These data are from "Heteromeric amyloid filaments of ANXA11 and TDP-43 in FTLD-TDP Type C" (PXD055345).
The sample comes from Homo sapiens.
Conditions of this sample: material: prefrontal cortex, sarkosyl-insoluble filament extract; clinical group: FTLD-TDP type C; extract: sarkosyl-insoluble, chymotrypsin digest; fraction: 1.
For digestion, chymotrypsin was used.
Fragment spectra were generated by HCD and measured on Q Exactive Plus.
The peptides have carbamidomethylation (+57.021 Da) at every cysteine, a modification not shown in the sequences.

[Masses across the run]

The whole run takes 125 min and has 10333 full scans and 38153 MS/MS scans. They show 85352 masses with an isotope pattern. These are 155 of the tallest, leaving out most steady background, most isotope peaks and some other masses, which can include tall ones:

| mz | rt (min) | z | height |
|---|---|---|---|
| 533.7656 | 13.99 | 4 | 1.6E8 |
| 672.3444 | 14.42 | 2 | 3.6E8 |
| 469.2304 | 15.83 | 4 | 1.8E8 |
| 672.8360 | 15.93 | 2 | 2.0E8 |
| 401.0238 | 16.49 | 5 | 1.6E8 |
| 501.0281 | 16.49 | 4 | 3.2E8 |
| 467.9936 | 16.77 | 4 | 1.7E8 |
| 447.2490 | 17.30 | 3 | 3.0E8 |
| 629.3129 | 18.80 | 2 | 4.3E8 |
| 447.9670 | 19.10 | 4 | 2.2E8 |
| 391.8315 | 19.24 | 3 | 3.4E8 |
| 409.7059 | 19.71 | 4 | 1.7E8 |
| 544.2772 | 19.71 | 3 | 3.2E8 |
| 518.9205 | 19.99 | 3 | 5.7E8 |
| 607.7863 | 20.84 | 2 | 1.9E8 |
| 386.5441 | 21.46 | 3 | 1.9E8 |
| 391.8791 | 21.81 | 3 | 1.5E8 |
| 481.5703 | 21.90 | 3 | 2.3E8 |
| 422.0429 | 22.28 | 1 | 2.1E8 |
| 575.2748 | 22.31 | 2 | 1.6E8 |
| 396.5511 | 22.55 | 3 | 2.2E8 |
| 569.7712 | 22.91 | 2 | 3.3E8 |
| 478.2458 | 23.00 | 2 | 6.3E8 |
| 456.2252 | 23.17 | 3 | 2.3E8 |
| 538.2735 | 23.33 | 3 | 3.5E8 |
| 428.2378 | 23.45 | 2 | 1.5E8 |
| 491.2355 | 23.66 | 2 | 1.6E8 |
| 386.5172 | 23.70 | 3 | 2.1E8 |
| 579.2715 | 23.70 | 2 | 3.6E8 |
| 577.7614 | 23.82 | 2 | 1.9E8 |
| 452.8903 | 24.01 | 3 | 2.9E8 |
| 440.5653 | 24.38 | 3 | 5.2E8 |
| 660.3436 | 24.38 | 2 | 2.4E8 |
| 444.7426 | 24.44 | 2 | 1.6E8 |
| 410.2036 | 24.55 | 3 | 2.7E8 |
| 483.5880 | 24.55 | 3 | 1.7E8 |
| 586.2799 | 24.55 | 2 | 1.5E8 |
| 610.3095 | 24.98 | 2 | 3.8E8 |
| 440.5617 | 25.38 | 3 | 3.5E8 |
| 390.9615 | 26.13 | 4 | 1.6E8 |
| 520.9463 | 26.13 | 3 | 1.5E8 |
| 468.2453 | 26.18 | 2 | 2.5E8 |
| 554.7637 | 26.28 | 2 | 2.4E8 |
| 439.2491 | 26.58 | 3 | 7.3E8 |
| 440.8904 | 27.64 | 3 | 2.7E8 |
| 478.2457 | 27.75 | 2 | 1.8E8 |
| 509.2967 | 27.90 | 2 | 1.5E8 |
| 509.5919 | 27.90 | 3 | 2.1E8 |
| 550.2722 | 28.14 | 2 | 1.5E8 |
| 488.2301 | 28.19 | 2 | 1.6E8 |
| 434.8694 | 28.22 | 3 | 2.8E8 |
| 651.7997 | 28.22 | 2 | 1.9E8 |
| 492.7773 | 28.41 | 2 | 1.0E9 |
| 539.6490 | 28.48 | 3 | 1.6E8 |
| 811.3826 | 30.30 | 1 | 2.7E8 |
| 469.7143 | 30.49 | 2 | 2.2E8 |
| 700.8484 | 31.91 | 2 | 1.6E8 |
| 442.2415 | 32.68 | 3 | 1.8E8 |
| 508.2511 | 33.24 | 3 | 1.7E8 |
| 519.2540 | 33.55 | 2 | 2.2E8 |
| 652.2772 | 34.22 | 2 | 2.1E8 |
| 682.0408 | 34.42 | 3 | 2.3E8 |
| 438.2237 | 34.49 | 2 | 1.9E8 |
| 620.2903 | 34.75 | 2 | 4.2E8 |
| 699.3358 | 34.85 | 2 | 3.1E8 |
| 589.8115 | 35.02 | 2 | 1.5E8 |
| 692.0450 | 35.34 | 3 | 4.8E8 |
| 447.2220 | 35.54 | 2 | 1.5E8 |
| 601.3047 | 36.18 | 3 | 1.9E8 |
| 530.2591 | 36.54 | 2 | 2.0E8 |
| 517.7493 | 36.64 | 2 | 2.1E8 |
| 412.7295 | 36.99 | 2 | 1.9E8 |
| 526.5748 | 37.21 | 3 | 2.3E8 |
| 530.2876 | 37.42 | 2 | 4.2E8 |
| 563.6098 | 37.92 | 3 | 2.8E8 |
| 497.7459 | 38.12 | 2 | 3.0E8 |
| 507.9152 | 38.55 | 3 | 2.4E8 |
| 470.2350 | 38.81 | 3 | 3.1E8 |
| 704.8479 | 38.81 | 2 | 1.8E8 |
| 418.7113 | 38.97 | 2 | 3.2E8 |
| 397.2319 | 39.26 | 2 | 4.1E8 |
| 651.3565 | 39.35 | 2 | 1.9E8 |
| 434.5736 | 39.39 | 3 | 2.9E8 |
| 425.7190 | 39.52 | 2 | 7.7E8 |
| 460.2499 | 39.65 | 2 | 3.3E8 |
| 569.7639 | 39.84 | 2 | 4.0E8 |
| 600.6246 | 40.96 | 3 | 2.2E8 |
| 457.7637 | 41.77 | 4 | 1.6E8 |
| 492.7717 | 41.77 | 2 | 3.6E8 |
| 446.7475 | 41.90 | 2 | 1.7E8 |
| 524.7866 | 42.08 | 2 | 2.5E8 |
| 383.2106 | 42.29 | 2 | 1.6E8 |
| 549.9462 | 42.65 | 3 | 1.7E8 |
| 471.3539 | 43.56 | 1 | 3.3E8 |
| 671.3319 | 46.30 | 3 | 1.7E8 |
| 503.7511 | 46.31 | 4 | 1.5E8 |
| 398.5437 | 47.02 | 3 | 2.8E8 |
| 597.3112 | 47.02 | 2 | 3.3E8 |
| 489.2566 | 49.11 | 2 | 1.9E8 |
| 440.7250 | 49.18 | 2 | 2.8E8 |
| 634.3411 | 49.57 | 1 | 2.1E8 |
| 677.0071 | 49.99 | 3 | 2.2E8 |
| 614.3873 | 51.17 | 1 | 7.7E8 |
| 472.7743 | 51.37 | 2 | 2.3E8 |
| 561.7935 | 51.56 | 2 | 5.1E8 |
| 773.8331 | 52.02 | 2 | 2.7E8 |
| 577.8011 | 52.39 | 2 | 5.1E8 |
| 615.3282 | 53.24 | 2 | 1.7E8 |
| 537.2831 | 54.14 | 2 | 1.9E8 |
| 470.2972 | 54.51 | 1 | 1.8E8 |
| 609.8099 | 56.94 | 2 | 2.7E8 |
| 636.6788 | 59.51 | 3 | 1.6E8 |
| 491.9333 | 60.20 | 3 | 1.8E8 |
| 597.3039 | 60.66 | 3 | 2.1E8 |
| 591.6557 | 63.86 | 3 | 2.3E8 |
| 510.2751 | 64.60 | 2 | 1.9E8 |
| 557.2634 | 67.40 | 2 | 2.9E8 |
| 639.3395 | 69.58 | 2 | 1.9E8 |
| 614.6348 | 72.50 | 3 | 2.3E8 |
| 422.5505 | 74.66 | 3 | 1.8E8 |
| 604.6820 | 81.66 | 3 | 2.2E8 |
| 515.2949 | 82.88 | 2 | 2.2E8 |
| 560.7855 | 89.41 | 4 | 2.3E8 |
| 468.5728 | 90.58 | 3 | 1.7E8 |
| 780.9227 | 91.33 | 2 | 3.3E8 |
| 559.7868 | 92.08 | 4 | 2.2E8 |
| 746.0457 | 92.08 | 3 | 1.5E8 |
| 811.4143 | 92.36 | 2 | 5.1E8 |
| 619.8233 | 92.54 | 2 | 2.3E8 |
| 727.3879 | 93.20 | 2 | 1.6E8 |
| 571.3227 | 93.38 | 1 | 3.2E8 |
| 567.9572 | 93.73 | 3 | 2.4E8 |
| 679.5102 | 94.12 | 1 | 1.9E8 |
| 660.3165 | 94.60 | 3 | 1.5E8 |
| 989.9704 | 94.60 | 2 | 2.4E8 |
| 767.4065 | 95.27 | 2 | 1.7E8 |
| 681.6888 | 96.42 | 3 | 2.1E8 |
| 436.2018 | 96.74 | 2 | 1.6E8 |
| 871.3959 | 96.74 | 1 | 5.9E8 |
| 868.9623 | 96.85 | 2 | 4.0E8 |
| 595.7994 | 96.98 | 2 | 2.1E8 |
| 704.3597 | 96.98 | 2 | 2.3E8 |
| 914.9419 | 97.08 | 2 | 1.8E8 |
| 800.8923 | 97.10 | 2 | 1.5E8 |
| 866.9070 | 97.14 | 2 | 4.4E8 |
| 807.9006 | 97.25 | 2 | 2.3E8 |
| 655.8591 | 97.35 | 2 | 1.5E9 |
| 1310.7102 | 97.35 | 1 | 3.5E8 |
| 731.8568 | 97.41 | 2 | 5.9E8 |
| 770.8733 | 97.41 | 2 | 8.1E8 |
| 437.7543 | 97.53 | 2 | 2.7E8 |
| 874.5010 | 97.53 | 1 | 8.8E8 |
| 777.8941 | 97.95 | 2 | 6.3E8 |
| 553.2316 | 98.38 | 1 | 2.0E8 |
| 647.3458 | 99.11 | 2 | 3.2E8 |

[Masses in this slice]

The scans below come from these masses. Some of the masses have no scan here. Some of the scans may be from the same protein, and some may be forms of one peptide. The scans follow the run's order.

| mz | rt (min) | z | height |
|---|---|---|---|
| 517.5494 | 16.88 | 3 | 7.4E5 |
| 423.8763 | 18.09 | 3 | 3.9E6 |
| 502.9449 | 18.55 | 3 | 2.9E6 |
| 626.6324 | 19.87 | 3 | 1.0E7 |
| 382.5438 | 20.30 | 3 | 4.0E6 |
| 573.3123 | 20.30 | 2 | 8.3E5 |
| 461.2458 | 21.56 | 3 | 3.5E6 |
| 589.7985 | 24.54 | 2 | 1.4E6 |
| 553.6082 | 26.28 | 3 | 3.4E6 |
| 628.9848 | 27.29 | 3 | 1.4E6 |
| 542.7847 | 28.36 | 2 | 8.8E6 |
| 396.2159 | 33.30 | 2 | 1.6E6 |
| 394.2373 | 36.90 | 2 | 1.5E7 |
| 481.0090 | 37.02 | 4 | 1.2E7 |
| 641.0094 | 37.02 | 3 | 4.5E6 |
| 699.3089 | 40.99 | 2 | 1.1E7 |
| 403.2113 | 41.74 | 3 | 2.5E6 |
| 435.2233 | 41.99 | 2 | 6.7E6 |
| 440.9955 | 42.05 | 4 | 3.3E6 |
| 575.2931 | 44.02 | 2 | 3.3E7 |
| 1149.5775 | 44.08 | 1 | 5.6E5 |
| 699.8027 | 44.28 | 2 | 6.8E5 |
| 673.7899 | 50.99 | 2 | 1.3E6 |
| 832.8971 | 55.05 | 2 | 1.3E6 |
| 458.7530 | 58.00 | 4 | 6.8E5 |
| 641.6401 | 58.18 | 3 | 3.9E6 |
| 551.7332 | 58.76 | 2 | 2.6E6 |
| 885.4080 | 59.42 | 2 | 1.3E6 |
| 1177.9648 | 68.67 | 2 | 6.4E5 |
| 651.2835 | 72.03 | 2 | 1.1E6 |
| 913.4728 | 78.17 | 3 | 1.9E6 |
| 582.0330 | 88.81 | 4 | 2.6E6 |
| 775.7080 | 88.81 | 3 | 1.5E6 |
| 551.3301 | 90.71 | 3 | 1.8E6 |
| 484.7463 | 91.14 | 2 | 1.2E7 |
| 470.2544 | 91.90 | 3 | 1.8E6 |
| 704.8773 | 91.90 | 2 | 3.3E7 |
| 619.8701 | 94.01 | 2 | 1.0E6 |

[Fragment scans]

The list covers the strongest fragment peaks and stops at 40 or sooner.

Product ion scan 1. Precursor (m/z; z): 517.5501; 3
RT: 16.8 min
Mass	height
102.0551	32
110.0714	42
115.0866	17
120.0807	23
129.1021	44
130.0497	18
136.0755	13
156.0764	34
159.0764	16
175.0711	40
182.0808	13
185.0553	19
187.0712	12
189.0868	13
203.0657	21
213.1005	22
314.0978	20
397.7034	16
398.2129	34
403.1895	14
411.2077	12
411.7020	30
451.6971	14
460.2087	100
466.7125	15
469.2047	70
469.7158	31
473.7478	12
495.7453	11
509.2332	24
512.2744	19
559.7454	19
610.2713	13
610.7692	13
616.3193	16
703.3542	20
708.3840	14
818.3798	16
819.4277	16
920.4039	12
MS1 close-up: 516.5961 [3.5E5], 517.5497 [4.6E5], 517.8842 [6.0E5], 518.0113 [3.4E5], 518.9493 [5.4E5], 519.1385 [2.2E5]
Candidate: DSETGENDSFAGKGH
ID confidence: almost certain
From: WD repeat-containing protein 1 (WDR1, O75083)
Peak assignments: 102.0551 imm. E, 110.0714 imm. H, 120.0807 imm. F, 156.0764 y1, 175.0711 a2, 185.0553 b2-H2O, 203.0657 b2, 213.1005 y2, 314.0978 b3-H2O, 398.2129 y4, 466.7125 y9++, 559.7454 y11++, 610.2713 y12++, 610.7692 y12++ isotope, 616.3193 y6, 703.3542 y7, 818.3798 y8

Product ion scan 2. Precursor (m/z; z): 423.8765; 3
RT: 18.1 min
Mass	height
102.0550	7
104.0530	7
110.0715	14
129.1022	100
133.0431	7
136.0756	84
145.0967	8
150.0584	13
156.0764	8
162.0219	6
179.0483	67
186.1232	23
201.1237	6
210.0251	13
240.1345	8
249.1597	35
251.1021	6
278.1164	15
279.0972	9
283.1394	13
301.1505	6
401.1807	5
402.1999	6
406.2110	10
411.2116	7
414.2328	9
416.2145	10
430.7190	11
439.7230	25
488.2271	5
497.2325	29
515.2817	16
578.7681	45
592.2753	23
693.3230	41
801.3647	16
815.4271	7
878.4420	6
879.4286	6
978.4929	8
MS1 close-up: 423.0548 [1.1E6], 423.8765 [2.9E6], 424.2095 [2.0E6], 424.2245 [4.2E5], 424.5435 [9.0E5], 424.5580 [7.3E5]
Candidate: IYDGKTGEKVC
ID confidence: almost certain
From: WD repeat-containing protein 1 (WDR1, O75083)
Peak assignments: 102.0550 imm. E, 133.0431 imm. C(cam), 136.0756 imm. Y, 179.0483 y1, 186.1232 internal GK, 249.1597 a2, 251.1021 internal YD-CO, 278.1164 y2, 279.0972 internal YD, 301.1505 internal DGK, 402.1999 internal DGKT, 406.2110 y3, 411.2116 y7++, 414.2328 internal GEKV, 416.2145 internal KTGE, 430.7190 y8-H2O++, 439.7230 y8++, 488.2271 y9-H2O++, 497.2325 y9++, 578.7681 y10++, 592.2753 y5, 693.3230 y6, 878.4420 y8

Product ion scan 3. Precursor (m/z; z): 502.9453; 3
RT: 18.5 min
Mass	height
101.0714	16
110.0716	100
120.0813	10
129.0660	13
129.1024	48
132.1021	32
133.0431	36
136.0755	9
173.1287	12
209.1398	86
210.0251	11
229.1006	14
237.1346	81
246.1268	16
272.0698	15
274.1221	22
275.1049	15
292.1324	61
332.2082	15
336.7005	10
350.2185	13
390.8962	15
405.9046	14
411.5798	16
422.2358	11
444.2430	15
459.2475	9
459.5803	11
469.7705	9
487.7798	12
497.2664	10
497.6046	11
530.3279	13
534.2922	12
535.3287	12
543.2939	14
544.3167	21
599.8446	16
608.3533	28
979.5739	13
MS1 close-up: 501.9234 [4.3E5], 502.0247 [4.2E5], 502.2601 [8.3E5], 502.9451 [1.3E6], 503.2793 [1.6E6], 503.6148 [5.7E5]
Candidate: HVIKGHSKSIQCL
ID confidence: almost certain
From: WD repeat-containing protein 1 (WDR1, O75083)
Peak assignments: 101.0714 imm. Q, 110.0716 imm. H, 132.1021 y1, 133.0431 imm. C(cam), 209.1398 a2, 237.1346 b2, 274.1221 y2-H2O, 292.1324 y2, 332.2082 b3-H2O, 336.7005 b6++, 350.2185 b3, 487.7798 b9++, 497.2664 p-NH3+++, 497.6046 p-NH3+++ isotope, 544.3167 b10++, 608.3533 b11++

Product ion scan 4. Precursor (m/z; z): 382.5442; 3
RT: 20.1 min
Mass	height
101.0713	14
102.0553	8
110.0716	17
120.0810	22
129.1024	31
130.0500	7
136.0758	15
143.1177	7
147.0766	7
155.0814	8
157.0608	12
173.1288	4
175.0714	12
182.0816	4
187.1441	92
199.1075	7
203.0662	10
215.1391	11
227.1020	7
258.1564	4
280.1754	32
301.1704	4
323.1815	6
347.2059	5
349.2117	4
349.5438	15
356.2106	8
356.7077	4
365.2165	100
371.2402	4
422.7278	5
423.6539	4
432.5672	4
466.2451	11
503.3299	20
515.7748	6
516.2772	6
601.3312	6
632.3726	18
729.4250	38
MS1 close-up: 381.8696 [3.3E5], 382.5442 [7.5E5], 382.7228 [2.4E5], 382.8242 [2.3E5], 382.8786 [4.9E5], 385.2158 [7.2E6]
Candidate: TLSDPETRVK
ID confidence: almost certain
From: WD repeat-containing protein 1 (WDR1, O75083)
Peak assignments: 102.0553 imm. E, 129.1024 y1-H2O, 175.0714 internal SD-CO, 187.1441 a2, 199.1075 internal PE-CO, 203.0662 internal SD, 215.1391 b2, 227.1020 internal PE, 258.1564 internal TR, 356.2106 y6-H2O++, 365.2165 y6++, 422.7278 y7++, 466.2451 y8++, 503.3299 y4, 632.3726 y5, 729.4250 y6

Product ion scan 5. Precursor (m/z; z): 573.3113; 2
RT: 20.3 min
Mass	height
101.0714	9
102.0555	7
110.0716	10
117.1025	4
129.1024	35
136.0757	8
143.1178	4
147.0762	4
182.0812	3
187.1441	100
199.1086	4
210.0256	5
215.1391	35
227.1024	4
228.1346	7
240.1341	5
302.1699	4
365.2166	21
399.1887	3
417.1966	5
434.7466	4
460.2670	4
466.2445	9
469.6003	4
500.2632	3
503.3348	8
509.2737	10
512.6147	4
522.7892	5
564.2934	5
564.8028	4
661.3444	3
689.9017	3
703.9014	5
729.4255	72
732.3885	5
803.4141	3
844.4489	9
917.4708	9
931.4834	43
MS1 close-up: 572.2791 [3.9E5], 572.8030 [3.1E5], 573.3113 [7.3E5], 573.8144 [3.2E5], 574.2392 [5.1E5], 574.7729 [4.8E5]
Same neutral mass as scan 4, in a different charge state and at about the same time. Recurring here: scan 4's b2, y4, y6, y6++ and y8++.
Candidate: TLSDPETRVK
ID confidence: almost certain
From: WD repeat-containing protein 1 (WDR1, O75083)
Peak assignments: 102.0555 imm. E, 129.1024 y1-H2O, 187.1441 a2, 199.1086 internal PE-CO, 215.1391 b2, 227.1024 internal PE, 302.1699 b3, 365.2166 y6++, 399.1887 b4-H2O, 417.1966 b4, 466.2445 y8++, 500.2632 b9++, 503.3348 y4, 522.7892 y9++, 564.8028 p-NH3++, 729.4255 y6, 844.4489 y7, 931.4834 y8

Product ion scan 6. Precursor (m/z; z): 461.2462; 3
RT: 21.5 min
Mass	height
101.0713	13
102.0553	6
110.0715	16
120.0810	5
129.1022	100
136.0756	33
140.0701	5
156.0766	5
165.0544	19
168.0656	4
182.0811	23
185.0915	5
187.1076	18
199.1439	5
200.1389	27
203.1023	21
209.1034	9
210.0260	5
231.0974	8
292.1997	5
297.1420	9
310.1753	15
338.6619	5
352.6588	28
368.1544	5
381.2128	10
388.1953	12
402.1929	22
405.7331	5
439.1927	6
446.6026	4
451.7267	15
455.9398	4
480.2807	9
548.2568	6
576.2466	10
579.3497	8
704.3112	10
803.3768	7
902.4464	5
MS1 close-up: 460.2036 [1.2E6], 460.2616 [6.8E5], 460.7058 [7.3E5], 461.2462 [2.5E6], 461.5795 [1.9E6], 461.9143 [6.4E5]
Candidate: TEHAHQVVVAKY
ID confidence: almost certain
From: WD repeat-containing protein 1 (WDR1, O75083)
Peak assignments: 101.0713 imm. Q, 102.0553 imm. E, 110.0715 imm. H, 136.0756 imm. Y, 182.0811 y1, 199.1439 internal VV, 200.1389 internal AK, 203.1023 a2, 209.1034 internal HA, 231.0974 b2, 310.1753 y2, 352.6588 b6++, 368.1544 b3, 381.2128 y3, 402.1929 b7++, 439.1927 b4, 451.7267 b8++, 480.2807 y4, 548.2568 a5, 576.2466 b5, 579.3497 y5, 704.3112 b6, 803.3768 b7, 902.4464 b8

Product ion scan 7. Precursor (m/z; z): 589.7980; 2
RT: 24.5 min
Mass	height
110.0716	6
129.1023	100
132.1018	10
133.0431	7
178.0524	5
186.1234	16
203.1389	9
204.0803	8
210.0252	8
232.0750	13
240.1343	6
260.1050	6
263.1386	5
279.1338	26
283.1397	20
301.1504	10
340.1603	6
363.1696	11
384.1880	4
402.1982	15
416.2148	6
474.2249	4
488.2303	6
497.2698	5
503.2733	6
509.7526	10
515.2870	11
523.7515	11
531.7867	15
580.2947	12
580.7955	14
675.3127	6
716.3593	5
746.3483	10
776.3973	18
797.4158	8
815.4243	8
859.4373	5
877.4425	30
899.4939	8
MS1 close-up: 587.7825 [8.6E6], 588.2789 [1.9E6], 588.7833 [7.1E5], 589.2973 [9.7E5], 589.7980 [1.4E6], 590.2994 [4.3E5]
Candidate: DGKTGEKVCAL selected as M+1
ID confidence: almost certain
From: WD repeat-containing protein 1 (WDR1, O75083)
Peak assignments: 132.1018 y1, 133.0431 imm. C(cam), 186.1234 internal GK, 203.1389 y2, 204.0803 internal CA-CO, 232.0750 internal CA, 260.1050 internal VC, 283.1397 b3-H2O, 301.1504 b3, 363.1696 y3, 384.1880 b4-H2O, 402.1982 b4, 416.2148 internal KTGE, 488.2303 b9++, 503.2733 y9++, 523.7515 b10++, 531.7867 y10++, 580.2947 p-H2O++, 580.7955 p-H2O++ isotope, 716.3593 b7, 776.3973 y7, 797.4158 b8-H2O, 815.4243 b8, 859.4373 y8-H2O, 877.4425 y8

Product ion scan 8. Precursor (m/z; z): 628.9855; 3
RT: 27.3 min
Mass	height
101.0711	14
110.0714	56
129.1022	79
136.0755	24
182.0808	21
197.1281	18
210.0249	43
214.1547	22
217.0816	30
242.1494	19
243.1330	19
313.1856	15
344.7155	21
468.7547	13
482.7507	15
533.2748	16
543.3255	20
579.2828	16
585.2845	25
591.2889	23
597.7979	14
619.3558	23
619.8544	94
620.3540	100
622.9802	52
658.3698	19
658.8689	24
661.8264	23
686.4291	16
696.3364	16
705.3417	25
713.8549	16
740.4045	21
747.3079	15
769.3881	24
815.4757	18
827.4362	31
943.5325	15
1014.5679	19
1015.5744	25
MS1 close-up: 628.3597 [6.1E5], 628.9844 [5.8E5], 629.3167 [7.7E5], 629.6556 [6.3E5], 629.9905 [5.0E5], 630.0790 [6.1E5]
Candidate: ARAQEALSHTEQSKSEL
ID confidence: almost certain
From: Huntingtin-interacting protein 1-related protein (HIP1R, O75146)
Peak assignments: 101.0711 imm. Q, 110.0714 imm. H, 243.1330 y2-H2O, 482.7507 b9++, 533.2748 b10++, 597.7979 b11++, 622.9802 p-H2O+++, 661.8264 b12++, 696.3364 b13-H2O++, 705.3417 b13++, 740.4045 b7, 769.3881 b14++, 827.4362 b8

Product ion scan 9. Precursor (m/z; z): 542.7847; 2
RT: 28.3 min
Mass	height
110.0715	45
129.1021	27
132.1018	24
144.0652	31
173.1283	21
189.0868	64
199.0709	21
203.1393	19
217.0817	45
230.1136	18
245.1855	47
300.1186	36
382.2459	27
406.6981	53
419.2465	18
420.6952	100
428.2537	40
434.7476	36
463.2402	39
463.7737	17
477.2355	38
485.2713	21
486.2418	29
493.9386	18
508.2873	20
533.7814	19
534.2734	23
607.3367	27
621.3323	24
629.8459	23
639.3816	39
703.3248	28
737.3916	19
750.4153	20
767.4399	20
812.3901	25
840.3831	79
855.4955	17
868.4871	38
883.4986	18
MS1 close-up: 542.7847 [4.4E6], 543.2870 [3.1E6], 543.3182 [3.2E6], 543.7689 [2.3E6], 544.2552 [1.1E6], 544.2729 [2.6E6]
Candidate: DTTQKEHLL
ID confidence: almost certain
From: WD repeat-containing protein 1 (WDR1, O75083)
Peak assignments: 110.0715 imm. H, 132.1018 y1, 189.0868 a2, 199.0709 b2-H2O, 217.0817 b2, 230.1136 internal TQ, 245.1855 y2, 300.1186 b3-H2O, 382.2459 y3, 420.6952 b7++, 434.7476 y7++, 477.2355 b8++, 485.2713 y8++, 508.2873 internal KEHL, 533.7814 p-H2O++, 534.2734 p-NH3++, 639.3816 y5, 703.3248 b6, 750.4153 y6-NH3, 767.4399 y6, 812.3901 a7, 840.3831 b7, 868.4871 y7

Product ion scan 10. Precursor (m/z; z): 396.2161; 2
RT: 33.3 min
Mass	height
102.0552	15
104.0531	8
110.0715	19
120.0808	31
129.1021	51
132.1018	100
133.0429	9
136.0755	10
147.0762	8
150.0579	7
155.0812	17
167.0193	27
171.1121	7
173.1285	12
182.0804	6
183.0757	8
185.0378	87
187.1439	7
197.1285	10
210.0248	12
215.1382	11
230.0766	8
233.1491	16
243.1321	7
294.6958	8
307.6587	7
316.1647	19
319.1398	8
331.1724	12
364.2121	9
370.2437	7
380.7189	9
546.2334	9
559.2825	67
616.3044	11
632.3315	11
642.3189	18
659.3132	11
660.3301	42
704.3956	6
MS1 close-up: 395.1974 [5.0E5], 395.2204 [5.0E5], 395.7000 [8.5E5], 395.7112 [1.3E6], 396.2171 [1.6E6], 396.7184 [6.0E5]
Candidate: SSRLDTL
ID confidence: highly likely
From: Huntingtin-interacting protein 1-related protein (HIP1R, O75146)
Peak assignments: 132.1018 y1, 147.0762 a2, 215.1382 y2-H2O, 233.1491 y2, 331.1724 b3, 559.2825 b5, 632.3315 a6, 642.3189 b6-H2O, 660.3301 b6, 704.3956 y6

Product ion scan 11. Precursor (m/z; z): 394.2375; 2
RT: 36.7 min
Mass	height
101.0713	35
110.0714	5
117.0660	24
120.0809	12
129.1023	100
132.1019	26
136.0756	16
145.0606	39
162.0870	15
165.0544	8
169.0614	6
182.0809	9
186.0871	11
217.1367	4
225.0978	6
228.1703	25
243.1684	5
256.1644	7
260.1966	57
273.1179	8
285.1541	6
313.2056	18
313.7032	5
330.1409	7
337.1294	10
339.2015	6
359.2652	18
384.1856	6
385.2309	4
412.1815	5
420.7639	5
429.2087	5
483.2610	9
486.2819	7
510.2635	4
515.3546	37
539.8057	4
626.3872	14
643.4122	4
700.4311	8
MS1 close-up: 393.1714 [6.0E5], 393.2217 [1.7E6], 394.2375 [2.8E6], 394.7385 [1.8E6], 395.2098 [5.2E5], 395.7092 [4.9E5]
Candidate: SGQGVVKL
ID confidence: almost certain
From: WD repeat-containing protein 1 (WDR1, O75083)
Peak assignments: 101.0713 imm. Q, 117.0660 a2, 132.1019 y1, 145.0606 b2, 186.0871 internal GQ, 228.1703 internal VK, 243.1684 y2-NH3, 256.1644 internal GVV, 260.1966 y2, 273.1179 b3, 285.1541 internal QGV, 330.1409 b4, 359.2652 y3, 385.2309 p-H2O++, 412.1815 b5-NH3, 429.2087 b5, 510.2635 b6-H2O, 515.3546 y5, 626.3872 y6-NH3, 643.4122 y6, 700.4311 y7

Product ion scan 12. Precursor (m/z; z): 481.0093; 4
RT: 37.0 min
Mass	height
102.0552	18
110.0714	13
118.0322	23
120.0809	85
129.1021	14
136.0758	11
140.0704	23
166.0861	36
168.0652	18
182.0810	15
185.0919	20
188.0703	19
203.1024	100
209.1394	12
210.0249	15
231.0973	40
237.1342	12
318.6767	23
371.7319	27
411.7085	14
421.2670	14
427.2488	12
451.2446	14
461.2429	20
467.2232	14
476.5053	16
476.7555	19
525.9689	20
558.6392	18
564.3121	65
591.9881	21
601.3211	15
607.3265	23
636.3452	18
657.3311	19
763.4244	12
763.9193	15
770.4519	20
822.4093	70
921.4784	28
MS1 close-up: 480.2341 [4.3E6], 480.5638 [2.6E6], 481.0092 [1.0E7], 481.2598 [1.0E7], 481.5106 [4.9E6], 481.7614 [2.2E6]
Candidate: TEDSKRIAVVGEGREKF
ID confidence: almost certain
From: WD repeat-containing protein 1 (WDR1, O75083)
Peak assignments: 102.0552 imm. E, 120.0809 imm. F, 166.0861 y1, 203.1024 a2, 231.0973 b2, 318.6767 y5++, 411.7085 y7++, 451.2446 b8++, 461.2429 y8++, 476.5053 p-H2O++++, 476.7555 p-NH3++++, 525.9689 y14+++, 564.3121 y15+++, 607.3265 y16+++, 636.3452 y5, 822.4093 y7, 921.4784 y8

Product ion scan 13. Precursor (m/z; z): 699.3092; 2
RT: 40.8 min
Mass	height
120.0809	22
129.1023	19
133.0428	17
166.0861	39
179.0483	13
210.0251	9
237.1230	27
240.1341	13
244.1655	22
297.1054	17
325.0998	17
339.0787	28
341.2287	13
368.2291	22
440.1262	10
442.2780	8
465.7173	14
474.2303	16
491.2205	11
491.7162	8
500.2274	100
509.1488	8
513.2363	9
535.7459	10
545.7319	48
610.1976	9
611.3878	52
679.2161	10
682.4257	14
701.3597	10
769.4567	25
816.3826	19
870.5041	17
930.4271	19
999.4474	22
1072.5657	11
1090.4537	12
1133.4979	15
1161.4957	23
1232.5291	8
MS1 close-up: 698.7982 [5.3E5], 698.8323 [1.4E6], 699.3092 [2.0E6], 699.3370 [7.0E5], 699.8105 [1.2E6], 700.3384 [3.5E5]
Candidate: RLATGSDDNCAAF
ID confidence: almost certain
From: WD repeat-containing protein 1 (WDR1, O75083)
Peak assignments: 120.0809 imm. F, 133.0428 imm. C(cam), 166.0861 y1, 237.1230 y2, 341.2287 b3, 442.2780 b4, 465.7173 b9++, 545.7319 b10++, 701.3597 b7, 816.3826 b8, 930.4271 b9, 1090.4537 b10, 1133.4979 a11, 1161.4957 b11, 1232.5291 b12

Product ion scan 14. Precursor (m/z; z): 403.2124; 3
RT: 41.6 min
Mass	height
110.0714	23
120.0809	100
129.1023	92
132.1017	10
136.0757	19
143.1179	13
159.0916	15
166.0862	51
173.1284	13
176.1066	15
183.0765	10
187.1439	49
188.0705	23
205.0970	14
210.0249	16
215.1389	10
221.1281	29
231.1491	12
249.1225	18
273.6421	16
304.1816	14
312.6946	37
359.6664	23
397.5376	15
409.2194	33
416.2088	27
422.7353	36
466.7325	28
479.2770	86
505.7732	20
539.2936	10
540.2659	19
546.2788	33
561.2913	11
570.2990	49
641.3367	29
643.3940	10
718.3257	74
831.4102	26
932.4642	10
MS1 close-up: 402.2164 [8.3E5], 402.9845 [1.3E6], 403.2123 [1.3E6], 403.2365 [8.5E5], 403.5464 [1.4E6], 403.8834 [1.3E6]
Candidate: KFTIGDHSRF
ID confidence: almost certain
From: WD repeat-containing protein 1 (WDR1, O75083)
Peak assignments: 110.0714 imm. H, 120.0809 imm. F, 166.0862 y1, 187.1439 internal TI-CO, 215.1389 internal TI, 221.1281 internal FT-CO, 249.1225 internal FT, 273.6421 y4++, 359.6664 y6++, 397.5376 p-NH3+++, 409.2194 y3, 416.2088 y7++, 466.7325 y8++, 540.2659 y9++, 546.2788 y4, 718.3257 y6, 831.4102 y7, 932.4642 y8

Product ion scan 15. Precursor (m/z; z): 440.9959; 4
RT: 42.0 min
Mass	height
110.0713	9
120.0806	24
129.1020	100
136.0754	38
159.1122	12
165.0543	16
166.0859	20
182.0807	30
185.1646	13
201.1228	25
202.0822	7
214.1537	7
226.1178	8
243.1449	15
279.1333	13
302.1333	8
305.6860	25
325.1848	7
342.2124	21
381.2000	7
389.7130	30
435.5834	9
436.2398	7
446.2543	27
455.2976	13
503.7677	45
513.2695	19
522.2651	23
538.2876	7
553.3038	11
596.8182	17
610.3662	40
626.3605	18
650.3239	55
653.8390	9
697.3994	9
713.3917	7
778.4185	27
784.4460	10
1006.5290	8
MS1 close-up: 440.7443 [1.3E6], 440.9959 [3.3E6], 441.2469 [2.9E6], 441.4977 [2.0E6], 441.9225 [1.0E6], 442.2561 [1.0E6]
Candidate: NKVINSVDIKQSRPY
ID confidence: almost certain
From: WD repeat-containing protein 1 (WDR1, O75083)
Peak assignments: 136.0754 imm. Y, 182.0807 y1, 202.0822 internal NS, 226.1178 b2-NH3, 243.1449 b2, 279.1333 y2, 302.1333 internal SVD, 325.1848 b3-NH3, 342.2124 b3, 381.2000 y6-NH3++, 389.7130 y6++, 446.2543 y7++, 455.2976 b4, 503.7677 y8++, 522.2651 y4, 553.3038 y9++, 596.8182 y10++, 650.3239 y5, 653.8390 y11++, 778.4185 y6, 1006.5290 y8

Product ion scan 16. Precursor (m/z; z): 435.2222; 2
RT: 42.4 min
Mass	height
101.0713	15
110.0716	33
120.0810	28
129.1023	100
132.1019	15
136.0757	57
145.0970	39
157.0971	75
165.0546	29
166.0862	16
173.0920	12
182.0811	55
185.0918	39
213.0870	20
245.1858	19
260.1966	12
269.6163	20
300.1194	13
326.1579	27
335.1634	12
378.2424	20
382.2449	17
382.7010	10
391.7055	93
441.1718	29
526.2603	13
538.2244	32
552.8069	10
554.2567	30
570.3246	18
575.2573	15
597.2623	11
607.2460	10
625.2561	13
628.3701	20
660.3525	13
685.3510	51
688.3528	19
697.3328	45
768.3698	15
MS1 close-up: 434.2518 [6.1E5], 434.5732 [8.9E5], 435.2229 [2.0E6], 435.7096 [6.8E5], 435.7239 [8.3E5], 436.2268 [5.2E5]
Candidate: SPDSTHLL
ID confidence: almost certain
From: WD repeat-containing protein 1 (WDR1, O75083)
Peak assignments: 110.0716 imm. H, 132.1019 y1, 157.0971 a2, 185.0918 b2, 245.1858 y2, 300.1194 b3, 382.2449 y3, 382.7010 y7-H2O++, 391.7055 y7++, 441.1718 internal DSTH, 538.2244 internal PDSTH, 570.3246 y5, 597.2623 a6, 607.2460 b6-H2O, 625.2561 b6, 685.3510 y6

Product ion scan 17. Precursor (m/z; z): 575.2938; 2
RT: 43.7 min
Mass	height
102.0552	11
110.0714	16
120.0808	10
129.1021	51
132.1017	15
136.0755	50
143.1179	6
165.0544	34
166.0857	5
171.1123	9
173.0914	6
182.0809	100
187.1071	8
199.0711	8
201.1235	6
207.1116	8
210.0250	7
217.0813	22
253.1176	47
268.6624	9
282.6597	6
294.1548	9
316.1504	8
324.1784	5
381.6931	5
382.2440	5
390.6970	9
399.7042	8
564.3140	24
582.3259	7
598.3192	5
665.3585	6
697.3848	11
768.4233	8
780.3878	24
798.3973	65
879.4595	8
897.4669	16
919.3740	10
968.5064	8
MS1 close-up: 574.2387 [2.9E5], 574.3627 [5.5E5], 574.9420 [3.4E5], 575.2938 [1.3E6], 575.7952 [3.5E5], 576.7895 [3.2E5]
Candidate: EAKGPVTDVAY
ID confidence: highly likely
From: WD repeat-containing protein 1 (WDR1, O75083)
Peak assignments: 102.0552 a1, 136.0755 imm. Y, 143.1179 internal VA-CO, 171.1123 internal VA, 173.0914 a2, 182.0809 y1, 199.0711 internal TD-H2O, 201.1235 internal VT, 217.0813 internal TD, 253.1176 y2, 282.6597 b6-H2O++, 316.1504 internal VTD, 382.2440 internal KGPV, 390.6970 b8-H2O++, 399.7042 b8++, 564.3140 b6-H2O, 582.3259 b6, 665.3585 b7-H2O, 780.3878 b8-H2O, 798.3973 b8, 879.4595 b9-H2O, 897.4669 b9, 968.5064 b10

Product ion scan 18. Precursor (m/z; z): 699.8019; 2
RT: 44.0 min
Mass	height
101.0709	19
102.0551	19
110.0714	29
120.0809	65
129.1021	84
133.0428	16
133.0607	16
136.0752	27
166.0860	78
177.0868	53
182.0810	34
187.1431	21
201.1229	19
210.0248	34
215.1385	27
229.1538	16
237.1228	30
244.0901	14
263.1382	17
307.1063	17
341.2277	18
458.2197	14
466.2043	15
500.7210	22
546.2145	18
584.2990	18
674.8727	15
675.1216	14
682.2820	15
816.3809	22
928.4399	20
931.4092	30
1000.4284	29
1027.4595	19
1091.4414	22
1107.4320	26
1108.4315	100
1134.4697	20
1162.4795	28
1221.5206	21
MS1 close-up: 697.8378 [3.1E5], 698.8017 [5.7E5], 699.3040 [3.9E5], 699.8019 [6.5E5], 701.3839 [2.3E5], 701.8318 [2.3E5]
Against scan 13, the neutral mass is about 0.99 Da heavier. Shared peaks include that scan's b3, b8, y1 and y2. Shifted by that mass, divided by the ion's charge: scan 13's b9 to 931.4092, b9++ to 466.2043, b10 to 1091.4414, b11 to 1162.4795.
Candidate: RLATGSDDN[+0.9840]CAAF
ID confidence: almost certain
From: WD repeat-containing protein 1 (WDR1, O75083)
Peak assignments: 120.0809 imm. F, 133.0428 imm. C(cam), 166.0860 y1, 237.1228 y2, 341.2277 b3, 466.2043 b9++, 816.3809 b8, 931.4092 b9, 1091.4414 b10, 1162.4795 b11

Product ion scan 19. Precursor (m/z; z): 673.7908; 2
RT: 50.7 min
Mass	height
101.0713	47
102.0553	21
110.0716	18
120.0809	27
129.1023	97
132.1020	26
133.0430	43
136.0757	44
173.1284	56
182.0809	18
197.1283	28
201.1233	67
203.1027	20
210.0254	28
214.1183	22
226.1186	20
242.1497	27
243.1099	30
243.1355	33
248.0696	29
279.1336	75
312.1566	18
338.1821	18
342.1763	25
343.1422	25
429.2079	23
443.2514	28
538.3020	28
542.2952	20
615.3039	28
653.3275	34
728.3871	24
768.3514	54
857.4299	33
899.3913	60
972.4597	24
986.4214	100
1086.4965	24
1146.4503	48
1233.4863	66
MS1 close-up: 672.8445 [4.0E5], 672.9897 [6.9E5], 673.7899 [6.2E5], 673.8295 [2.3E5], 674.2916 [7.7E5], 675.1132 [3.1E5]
Candidate: ISCSMDDTVRY
ID confidence: almost certain
From: WD repeat-containing protein 1 (WDR1, O75083)
Peak assignments: 133.0430 imm. C(cam), 136.0757 imm. Y, 173.1284 a2, 182.0809 y1, 201.1233 b2, 248.0696 internal SC, 338.1821 y2, 343.1422 b3-H2O, 538.3020 y4, 653.3275 y5, 768.3514 y6, 899.3913 y7, 986.4214 y8, 1146.4503 y9, 1233.4863 y10

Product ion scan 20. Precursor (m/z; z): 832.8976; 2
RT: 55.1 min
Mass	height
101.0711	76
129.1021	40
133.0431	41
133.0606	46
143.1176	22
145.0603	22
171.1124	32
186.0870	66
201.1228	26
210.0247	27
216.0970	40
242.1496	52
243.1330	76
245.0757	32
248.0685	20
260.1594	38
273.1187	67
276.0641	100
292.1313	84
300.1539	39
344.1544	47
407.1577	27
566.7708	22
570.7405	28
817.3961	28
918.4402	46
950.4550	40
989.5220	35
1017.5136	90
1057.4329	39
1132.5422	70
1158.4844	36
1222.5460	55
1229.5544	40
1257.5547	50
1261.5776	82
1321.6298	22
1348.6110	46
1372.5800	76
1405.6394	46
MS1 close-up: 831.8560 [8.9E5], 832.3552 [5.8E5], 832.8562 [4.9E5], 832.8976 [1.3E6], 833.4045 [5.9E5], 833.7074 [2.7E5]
Candidate: TNQVSRMTVDESGQL
ID confidence: almost certain
From: WD repeat-containing protein 1 (WDR1, O75083)
Peak assignments: 101.0711 imm. Q, 216.0970 b2, 242.1496 y2-H2O, 243.1330 y2-NH3, 260.1594 y2, 273.1187 internal SGQ, 300.1539 y3-NH3, 344.1544 b3, 566.7708 b10++, 817.3961 b7, 918.4402 b8, 989.5220 a9, 1017.5136 b9, 1132.5422 b10, 1261.5776 b11, 1321.6298 y12, 1348.6110 b12, 1405.6394 b13

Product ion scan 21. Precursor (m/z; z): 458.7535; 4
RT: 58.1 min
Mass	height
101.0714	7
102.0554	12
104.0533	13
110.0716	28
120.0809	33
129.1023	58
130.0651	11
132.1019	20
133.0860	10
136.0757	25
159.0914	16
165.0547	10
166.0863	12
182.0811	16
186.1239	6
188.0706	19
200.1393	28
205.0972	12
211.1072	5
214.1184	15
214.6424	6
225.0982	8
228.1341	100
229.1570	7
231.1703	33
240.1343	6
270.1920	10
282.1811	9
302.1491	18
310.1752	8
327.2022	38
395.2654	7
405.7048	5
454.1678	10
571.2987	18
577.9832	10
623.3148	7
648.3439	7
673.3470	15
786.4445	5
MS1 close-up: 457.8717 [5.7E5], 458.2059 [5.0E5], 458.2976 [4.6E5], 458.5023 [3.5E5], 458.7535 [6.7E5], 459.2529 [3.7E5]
Candidate: RIWDTTQKEHLLKY selected as M+1
ID confidence: highly likely
From: WD repeat-containing protein 1 (WDR1, O75083)
Peak assignments: 101.0714 imm. Q, 102.0554 imm. E, 110.0716 imm. H, 136.0757 imm. Y, 159.0914 imm. W, 182.0811 y1, 270.1920 b2, 310.1752 y2, 571.2987 b4

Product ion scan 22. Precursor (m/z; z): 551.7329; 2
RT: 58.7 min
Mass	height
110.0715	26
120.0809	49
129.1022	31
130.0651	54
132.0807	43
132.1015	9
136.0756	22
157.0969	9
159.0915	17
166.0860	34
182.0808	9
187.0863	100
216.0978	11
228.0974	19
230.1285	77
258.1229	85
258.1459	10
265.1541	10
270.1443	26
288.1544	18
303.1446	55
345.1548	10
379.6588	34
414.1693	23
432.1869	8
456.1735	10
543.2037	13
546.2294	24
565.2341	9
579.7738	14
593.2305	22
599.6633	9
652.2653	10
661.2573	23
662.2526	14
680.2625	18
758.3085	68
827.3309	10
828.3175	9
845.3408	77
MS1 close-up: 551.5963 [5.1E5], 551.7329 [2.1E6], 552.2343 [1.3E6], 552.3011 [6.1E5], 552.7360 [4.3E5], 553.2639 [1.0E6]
Candidate: AWSPDNEHF
ID confidence: almost certain
From: WD repeat-containing protein 1 (WDR1, O75083)
Peak assignments: 110.0715 imm. H, 120.0809 imm. F, 159.0915 imm. W, 166.0860 y1, 230.1285 a2, 258.1229 b2, 303.1446 y2, 345.1548 b3, 379.6588 y6++, 432.1869 y3, 456.1735 internal PDNE, 546.2294 y4, 593.2305 internal PDNEH, 661.2573 y5, 758.3085 y6, 827.3309 y7-H2O, 828.3175 y7-NH3, 845.3408 y7

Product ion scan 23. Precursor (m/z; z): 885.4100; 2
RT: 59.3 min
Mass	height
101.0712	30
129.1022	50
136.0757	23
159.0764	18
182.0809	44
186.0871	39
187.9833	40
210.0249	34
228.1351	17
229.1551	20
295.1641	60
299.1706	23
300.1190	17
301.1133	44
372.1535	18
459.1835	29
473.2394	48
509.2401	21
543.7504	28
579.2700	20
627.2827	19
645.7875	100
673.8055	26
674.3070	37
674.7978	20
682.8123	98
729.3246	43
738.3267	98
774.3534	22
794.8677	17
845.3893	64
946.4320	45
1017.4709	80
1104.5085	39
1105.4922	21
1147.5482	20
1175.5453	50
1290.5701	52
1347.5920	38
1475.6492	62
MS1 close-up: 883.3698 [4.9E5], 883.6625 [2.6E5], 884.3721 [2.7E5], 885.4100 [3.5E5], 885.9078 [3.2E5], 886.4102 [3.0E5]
Candidate: SPDGNRFATASADGQIY
ID confidence: almost certain
From: WD repeat-containing protein 1 (WDR1, O75083)
Peak assignments: 101.0712 imm. Q, 136.0757 imm. Y, 159.0764 internal AS, 182.0809 y1, 186.0871 internal GQ, 295.1641 y2, 299.1706 internal GQI, 300.1190 b3, 301.1133 internal DGQ, 372.1535 internal ADGQ, 509.2401 b10++, 543.7504 b11-H2O++, 579.2700 b12-H2O++, 627.2827 b6, 645.7875 b13++, 674.3070 b14++, 729.3246 b15-H2O++, 738.3267 b15++, 774.3534 b7, 794.8677 b16++, 845.3893 b8, 946.4320 b9, 1017.4709 b10, 1104.5085 b11, 1147.5482 a12, 1175.5453 b12, 1290.5701 b13, 1347.5920 b14, 1475.6492 b15

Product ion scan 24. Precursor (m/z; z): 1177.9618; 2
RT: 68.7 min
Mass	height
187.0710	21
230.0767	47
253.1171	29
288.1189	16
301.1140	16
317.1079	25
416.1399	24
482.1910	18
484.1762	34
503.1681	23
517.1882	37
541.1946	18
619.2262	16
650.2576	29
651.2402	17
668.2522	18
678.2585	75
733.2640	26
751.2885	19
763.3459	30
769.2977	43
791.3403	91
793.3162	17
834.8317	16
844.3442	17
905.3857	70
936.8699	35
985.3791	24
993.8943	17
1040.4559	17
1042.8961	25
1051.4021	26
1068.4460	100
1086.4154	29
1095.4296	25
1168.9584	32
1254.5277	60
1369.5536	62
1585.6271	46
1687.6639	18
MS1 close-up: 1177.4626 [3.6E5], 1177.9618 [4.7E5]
Candidate: SGSHDGHINYWDSETGENDSF selected as M+1
ID confidence: almost certain
From: WD repeat-containing protein 1 (WDR1, O75083)
Peak assignments: 187.0710 internal GE, 230.0767 internal ND, 253.1171 y2, 288.1189 internal ETG, 301.1140 internal GEN, 317.1079 internal NDS, 416.1399 internal GEND, 482.1910 y4, 484.1762 b5, 541.1946 b6, 668.2522 y6, 678.2585 b7, 751.2885 y7-H2O, 763.3459 a8, 769.2977 y7, 791.3403 b8, 793.3162 b14++, 834.8317 b15-H2O++, 905.3857 b9, 936.8699 b17++, 985.3791 y9, 993.8943 b18++, 1040.4559 a10, 1042.8961 b19-NH3++, 1051.4021 b19++, 1068.4460 b10, 1086.4154 b20-NH3++, 1168.9584 p-NH3++, 1254.5277 b11, 1369.5536 b12, 1585.6271 b14

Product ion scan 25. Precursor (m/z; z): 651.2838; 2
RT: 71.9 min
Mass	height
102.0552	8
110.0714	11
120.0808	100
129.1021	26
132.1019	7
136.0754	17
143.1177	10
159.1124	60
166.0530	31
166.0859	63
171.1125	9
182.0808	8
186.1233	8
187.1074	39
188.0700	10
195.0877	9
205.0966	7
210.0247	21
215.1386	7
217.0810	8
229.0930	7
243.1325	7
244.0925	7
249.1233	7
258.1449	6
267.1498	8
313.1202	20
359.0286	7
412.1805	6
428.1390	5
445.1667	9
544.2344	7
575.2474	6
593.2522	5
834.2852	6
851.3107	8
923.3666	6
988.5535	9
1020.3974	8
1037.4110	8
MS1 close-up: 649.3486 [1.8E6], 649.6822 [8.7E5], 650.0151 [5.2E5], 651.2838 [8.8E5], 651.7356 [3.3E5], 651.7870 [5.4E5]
Candidate: SVADGYSENNVF
ID confidence: highly likely
From: WD repeat-containing protein 1 (WDR1, O75083)
Peak assignments: 102.0552 imm. E, 120.0808 imm. F, 136.0754 imm. Y, 143.1177 internal VA-CO, 159.1124 a2, 166.0859 y1, 171.1125 internal VA, 187.1074 b2, 217.0810 internal SE, 229.0930 internal NN, 244.0925 internal EN, 258.1449 b3, 412.1805 b5-H2O, 445.1667 internal SENN, 575.2474 b6-H2O, 593.2522 b6, 923.3666 b9, 1020.3974 b10-NH3, 1037.4110 b10

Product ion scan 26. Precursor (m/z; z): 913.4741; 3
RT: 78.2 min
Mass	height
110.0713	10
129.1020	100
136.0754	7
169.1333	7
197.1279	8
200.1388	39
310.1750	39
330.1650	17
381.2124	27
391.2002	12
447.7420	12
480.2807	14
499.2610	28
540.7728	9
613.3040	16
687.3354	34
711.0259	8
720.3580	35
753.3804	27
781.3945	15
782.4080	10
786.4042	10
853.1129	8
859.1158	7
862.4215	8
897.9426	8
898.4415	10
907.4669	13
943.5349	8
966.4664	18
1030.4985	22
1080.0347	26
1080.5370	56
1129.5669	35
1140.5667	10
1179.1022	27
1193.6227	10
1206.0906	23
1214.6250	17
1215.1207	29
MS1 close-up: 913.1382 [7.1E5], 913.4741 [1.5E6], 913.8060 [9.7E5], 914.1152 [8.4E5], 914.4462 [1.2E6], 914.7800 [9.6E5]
Candidate: RNIDNPALADIYTEHAHQVVVAKY selected as M+1
ID confidence: almost certain
From: WD repeat-containing protein 1 (WDR1, O75083)
Peak assignments: 110.0713 imm. H, 136.0754 imm. Y, 200.1388 internal AK, 310.1750 y2, 381.2124 y3, 391.2002 b7++, 447.7420 b8++, 480.2807 y4, 499.2610 b4, 540.7728 b10++, 613.3040 b5, 781.3945 b7, 862.4215 b15++, 897.9426 b16++, 898.4415 b16++ isotope, 907.4669 p-NH3+++, 943.5349 y8, 966.4664 b17++, 1030.4985 b18++, 1080.0347 b19++, 1080.5370 b10, 1129.5669 b20++, 1179.1022 b21++, 1193.6227 b11, 1214.6250 b22++, 1215.1207 b22++ isotope

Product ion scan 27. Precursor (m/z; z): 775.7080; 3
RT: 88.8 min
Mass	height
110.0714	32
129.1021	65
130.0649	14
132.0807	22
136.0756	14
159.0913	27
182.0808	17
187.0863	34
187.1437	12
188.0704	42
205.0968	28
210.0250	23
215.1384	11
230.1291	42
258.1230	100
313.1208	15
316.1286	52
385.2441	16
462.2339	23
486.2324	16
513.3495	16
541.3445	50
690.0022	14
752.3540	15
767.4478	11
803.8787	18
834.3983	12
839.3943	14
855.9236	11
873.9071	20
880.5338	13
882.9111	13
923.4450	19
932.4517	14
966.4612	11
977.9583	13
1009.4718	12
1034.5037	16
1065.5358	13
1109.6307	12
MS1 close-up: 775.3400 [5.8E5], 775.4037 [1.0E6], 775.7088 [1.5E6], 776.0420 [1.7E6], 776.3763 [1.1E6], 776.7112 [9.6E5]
Candidate: AWLDEHTLVTTSHDASVKEW
ID confidence: almost certain
From: WD repeat-containing protein 1 (WDR1, O75083)
Peak assignments: 110.0714 imm. H, 159.0913 imm. W, 187.0863 y1-H2O, 187.1437 internal TL-CO, 205.0968 y1, 215.1384 internal TL, 230.1291 a2, 258.1230 b2, 316.1286 y2-H2O, 462.2339 y3, 486.2324 b4, 690.0022 y18+++, 803.8787 b14++, 834.3983 y7, 839.3943 b15++, 855.9236 y15++, 873.9071 b16-H2O++, 882.9111 b16++, 923.4450 b17-H2O++, 932.4517 b17++, 966.4612 b8, 977.9583 y17++, 1034.5037 y18++, 1065.5358 b9

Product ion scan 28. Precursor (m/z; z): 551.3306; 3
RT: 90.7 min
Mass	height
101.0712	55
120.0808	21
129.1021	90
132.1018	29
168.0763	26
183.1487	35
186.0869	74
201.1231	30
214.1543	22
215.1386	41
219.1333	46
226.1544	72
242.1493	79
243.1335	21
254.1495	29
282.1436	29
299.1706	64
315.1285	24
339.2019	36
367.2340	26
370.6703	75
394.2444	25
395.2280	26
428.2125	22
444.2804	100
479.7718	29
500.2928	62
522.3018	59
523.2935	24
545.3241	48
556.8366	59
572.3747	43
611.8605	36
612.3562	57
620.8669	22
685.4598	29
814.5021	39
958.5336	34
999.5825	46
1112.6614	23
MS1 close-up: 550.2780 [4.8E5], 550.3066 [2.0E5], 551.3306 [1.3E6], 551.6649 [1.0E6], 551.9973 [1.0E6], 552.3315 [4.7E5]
Candidate: QGILQLGQELKPKSL
ID confidence: almost certain
From: Huntingtin-interacting protein 1-related protein (HIP1R, O75146)
Peak assignments: 101.0712 a1, 132.1018 y1, 168.0763 b2-H2O, 186.0869 b2, 201.1231 y2-H2O, 214.1543 internal LQ-CO, 215.1386 internal EL-CO, 219.1333 y2, 226.1544 internal KP, 242.1493 internal LQ, 243.1335 internal EL, 282.1436 b3-NH3, 299.1706 b3, 315.1285 internal GQE, 394.2444 b4-H2O, 395.2280 b4-NH3, 428.2125 internal LGQE, 444.2804 y4, 500.2928 y9++, 522.3018 b5-H2O, 545.3241 p-H2O+++, 556.8366 y10++, 572.3747 y5, 611.8605 y11-H2O++, 612.3562 y11-NH3++, 620.8669 y11++, 685.4598 y6, 814.5021 y7, 999.5825 y9, 1112.6614 y10

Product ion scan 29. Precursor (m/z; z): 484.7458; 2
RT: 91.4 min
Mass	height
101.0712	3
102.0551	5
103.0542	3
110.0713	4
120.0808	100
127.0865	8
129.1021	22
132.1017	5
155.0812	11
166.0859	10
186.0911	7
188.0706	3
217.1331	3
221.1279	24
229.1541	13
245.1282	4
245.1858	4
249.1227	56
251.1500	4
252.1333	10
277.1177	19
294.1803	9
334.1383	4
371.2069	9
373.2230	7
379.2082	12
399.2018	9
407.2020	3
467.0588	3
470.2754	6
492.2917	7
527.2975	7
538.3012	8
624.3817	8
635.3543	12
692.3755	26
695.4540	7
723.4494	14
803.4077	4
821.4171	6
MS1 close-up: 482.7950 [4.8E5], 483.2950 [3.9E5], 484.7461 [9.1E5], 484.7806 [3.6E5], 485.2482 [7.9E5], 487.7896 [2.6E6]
Candidate: FEGPPFKF
ID confidence: almost certain
From: WD repeat-containing protein 1 (WDR1, O75083)
Peak assignments: 102.0551 imm. E, 120.0808 imm. F, 127.0865 internal GP-CO, 155.0812 internal GP, 166.0859 y1, 217.1331 internal PF-CO, 245.1282 internal PF, 249.1227 a2, 252.1333 internal GPP, 277.1177 b2, 294.1803 y2, 334.1383 b3, 373.2230 internal PFK, 399.2018 internal GPPF, 470.2754 internal PPFK, 538.3012 y4, 635.3543 y5, 692.3755 y6, 803.4077 b7, 821.4171 y7

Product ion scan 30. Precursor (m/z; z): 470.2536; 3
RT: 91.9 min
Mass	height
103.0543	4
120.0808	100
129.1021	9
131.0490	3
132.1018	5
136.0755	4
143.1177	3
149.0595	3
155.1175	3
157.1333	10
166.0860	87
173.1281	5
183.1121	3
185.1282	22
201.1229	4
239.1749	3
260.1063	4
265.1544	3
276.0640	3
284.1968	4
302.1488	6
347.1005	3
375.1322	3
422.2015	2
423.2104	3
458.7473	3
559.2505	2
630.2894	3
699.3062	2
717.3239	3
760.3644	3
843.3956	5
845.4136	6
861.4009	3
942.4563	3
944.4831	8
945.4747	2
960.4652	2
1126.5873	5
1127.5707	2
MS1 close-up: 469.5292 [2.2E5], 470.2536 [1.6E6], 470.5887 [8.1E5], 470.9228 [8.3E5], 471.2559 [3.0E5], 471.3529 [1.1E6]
Candidate: LAVCDASKVVTVF
ID confidence: almost certain
From: WD repeat-containing protein 1 (WDR1, O75083)
Peak assignments: 120.0808 imm. F, 157.1333 a2, 166.0860 y1, 173.1281 internal VT-CO, 183.1121 internal VT-H2O, 185.1282 b2, 201.1229 internal VT, 260.1063 internal VC, 265.1544 y2, 276.0640 internal CD, 284.1968 b3, 347.1005 internal CDA, 375.1322 internal VCD, 423.2104 b8++, 559.2505 b5, 630.2894 b6, 699.3062 b7-H2O, 717.3239 b7, 845.4136 b8, 944.4831 b9, 1126.5873 b11-H2O, 1127.5707 b11-NH3

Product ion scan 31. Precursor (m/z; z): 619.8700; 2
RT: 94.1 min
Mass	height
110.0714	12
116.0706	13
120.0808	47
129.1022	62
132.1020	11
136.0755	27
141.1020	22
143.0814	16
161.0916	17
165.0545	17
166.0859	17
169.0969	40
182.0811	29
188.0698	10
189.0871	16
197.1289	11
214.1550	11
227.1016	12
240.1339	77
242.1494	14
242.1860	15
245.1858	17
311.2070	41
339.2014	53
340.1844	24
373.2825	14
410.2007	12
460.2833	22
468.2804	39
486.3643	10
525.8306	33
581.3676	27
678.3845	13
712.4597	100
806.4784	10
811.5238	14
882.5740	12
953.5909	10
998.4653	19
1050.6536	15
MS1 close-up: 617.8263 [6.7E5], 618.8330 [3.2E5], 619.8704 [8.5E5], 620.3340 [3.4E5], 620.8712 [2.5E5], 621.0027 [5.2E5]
Candidate: STPAAVPELKLL
ID confidence: almost certain
From: Nicotinamide/nicotinic acid mononucleotide adenylyltransferase 3 (NMNAT3, Q96T66)
Peak assignments: 132.1020 y1, 161.0916 a2, 189.0871 b2, 240.1339 internal PAA, 242.1494 internal AAV, 245.1858 y2, 339.2014 internal PAAV, 340.1844 internal PEL, 373.2825 y3, 410.2007 b5-H2O, 468.2804 internal PELK, 486.3643 y4, 525.8306 y10++, 581.3676 internal PELKL, 712.4597 y6, 811.5238 y7, 882.5740 y8, 1050.6536 y10

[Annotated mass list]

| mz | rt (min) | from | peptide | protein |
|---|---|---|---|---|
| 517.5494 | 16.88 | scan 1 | DSETGENDSFAGKGH | WDR1 |
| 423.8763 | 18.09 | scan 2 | IYDGKTGEKVC | WDR1 |
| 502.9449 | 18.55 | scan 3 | HVIKGHSKSIQCL | WDR1 |
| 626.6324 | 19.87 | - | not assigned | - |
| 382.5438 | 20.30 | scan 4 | TLSDPETRVK | WDR1 |
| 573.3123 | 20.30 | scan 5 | TLSDPETRVK | WDR1 |
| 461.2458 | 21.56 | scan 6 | TEHAHQVVVAKY | WDR1 |
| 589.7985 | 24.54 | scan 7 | DGKTGEKVCAL selected as M+1 | WDR1 |
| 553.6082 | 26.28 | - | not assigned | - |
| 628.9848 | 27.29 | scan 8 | ARAQEALSHTEQSKSEL | HIP1R |
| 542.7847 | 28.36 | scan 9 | DTTQKEHLL | WDR1 |
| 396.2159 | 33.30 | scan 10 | SSRLDTL | HIP1R |
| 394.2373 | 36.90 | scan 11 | SGQGVVKL | WDR1 |
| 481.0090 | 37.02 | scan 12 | TEDSKRIAVVGEGREKF | WDR1 |
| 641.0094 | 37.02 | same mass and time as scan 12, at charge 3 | TEDSKRIAVVGEGREKF | WDR1 |
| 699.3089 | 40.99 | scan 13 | RLATGSDDNCAAF | WDR1 |
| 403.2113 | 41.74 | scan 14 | KFTIGDHSRF | WDR1 |
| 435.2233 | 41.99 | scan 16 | SPDSTHLL | WDR1 |
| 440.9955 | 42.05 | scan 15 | NKVINSVDIKQSRPY | WDR1 |
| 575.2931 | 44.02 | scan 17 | EAKGPVTDVAY | WDR1 |
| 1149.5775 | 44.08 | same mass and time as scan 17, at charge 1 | EAKGPVTDVAY | WDR1 |
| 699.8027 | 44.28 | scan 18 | RLATGSDDN[+0.9840]CAAF | WDR1 |
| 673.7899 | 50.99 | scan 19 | ISCSMDDTVRY | WDR1 |
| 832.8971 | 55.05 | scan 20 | TNQVSRMTVDESGQL | WDR1 |
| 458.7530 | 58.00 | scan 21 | RIWDTTQKEHLLKY selected as M+1 | WDR1 |
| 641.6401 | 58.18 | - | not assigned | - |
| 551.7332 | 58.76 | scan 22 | AWSPDNEHF | WDR1 |
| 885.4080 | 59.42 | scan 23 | SPDGNRFATASADGQIY | WDR1 |
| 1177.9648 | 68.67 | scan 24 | SGSHDGHINYWDSETGENDSF selected as M+1 | WDR1 |
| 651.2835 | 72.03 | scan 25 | SVADGYSENNVF | WDR1 |
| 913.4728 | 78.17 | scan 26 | RNIDNPALADIYTEHAHQVVVAKY selected as M+1 | WDR1 |
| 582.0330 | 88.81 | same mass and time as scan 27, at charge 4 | AWLDEHTLVTTSHDASVKEW | WDR1 |
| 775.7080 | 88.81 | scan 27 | AWLDEHTLVTTSHDASVKEW | WDR1 |
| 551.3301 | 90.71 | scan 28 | QGILQLGQELKPKSL | HIP1R |
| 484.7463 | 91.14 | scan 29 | FEGPPFKF | WDR1 |
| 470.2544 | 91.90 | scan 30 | LAVCDASKVVTVF | WDR1 |
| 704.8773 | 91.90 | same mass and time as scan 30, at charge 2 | LAVCDASKVVTVF | WDR1 |
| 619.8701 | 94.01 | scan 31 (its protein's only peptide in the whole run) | STPAAVPELKLL | NMNAT3 (rests on one peptide) |

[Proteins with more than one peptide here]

- Scans 1, 2, 3, 4, 5, 6, 7, 9, 11, 12, 13, 14, 15, 16, 17, 18, 19, 20, 21, 22, 23, 24, 25, 26, 27, 29 and 30: 25 peptides of WD repeat-containing protein 1 (WDR1, O75083). These scans cover residues 43-66, 83-96, 111-127, 146-191, 198-227, 243-250, 314-326, 339-390, 399-406, 487-497, 504-528, 539-547, 560-569 and 583-602 of its 606 residues.
- Scans 8, 10 and 28: 3 peptides of Huntingtin-interacting protein 1-related protein (HIP1R, O75146). These scans cover residues 529-552 and 758-772 of its 1068 residues.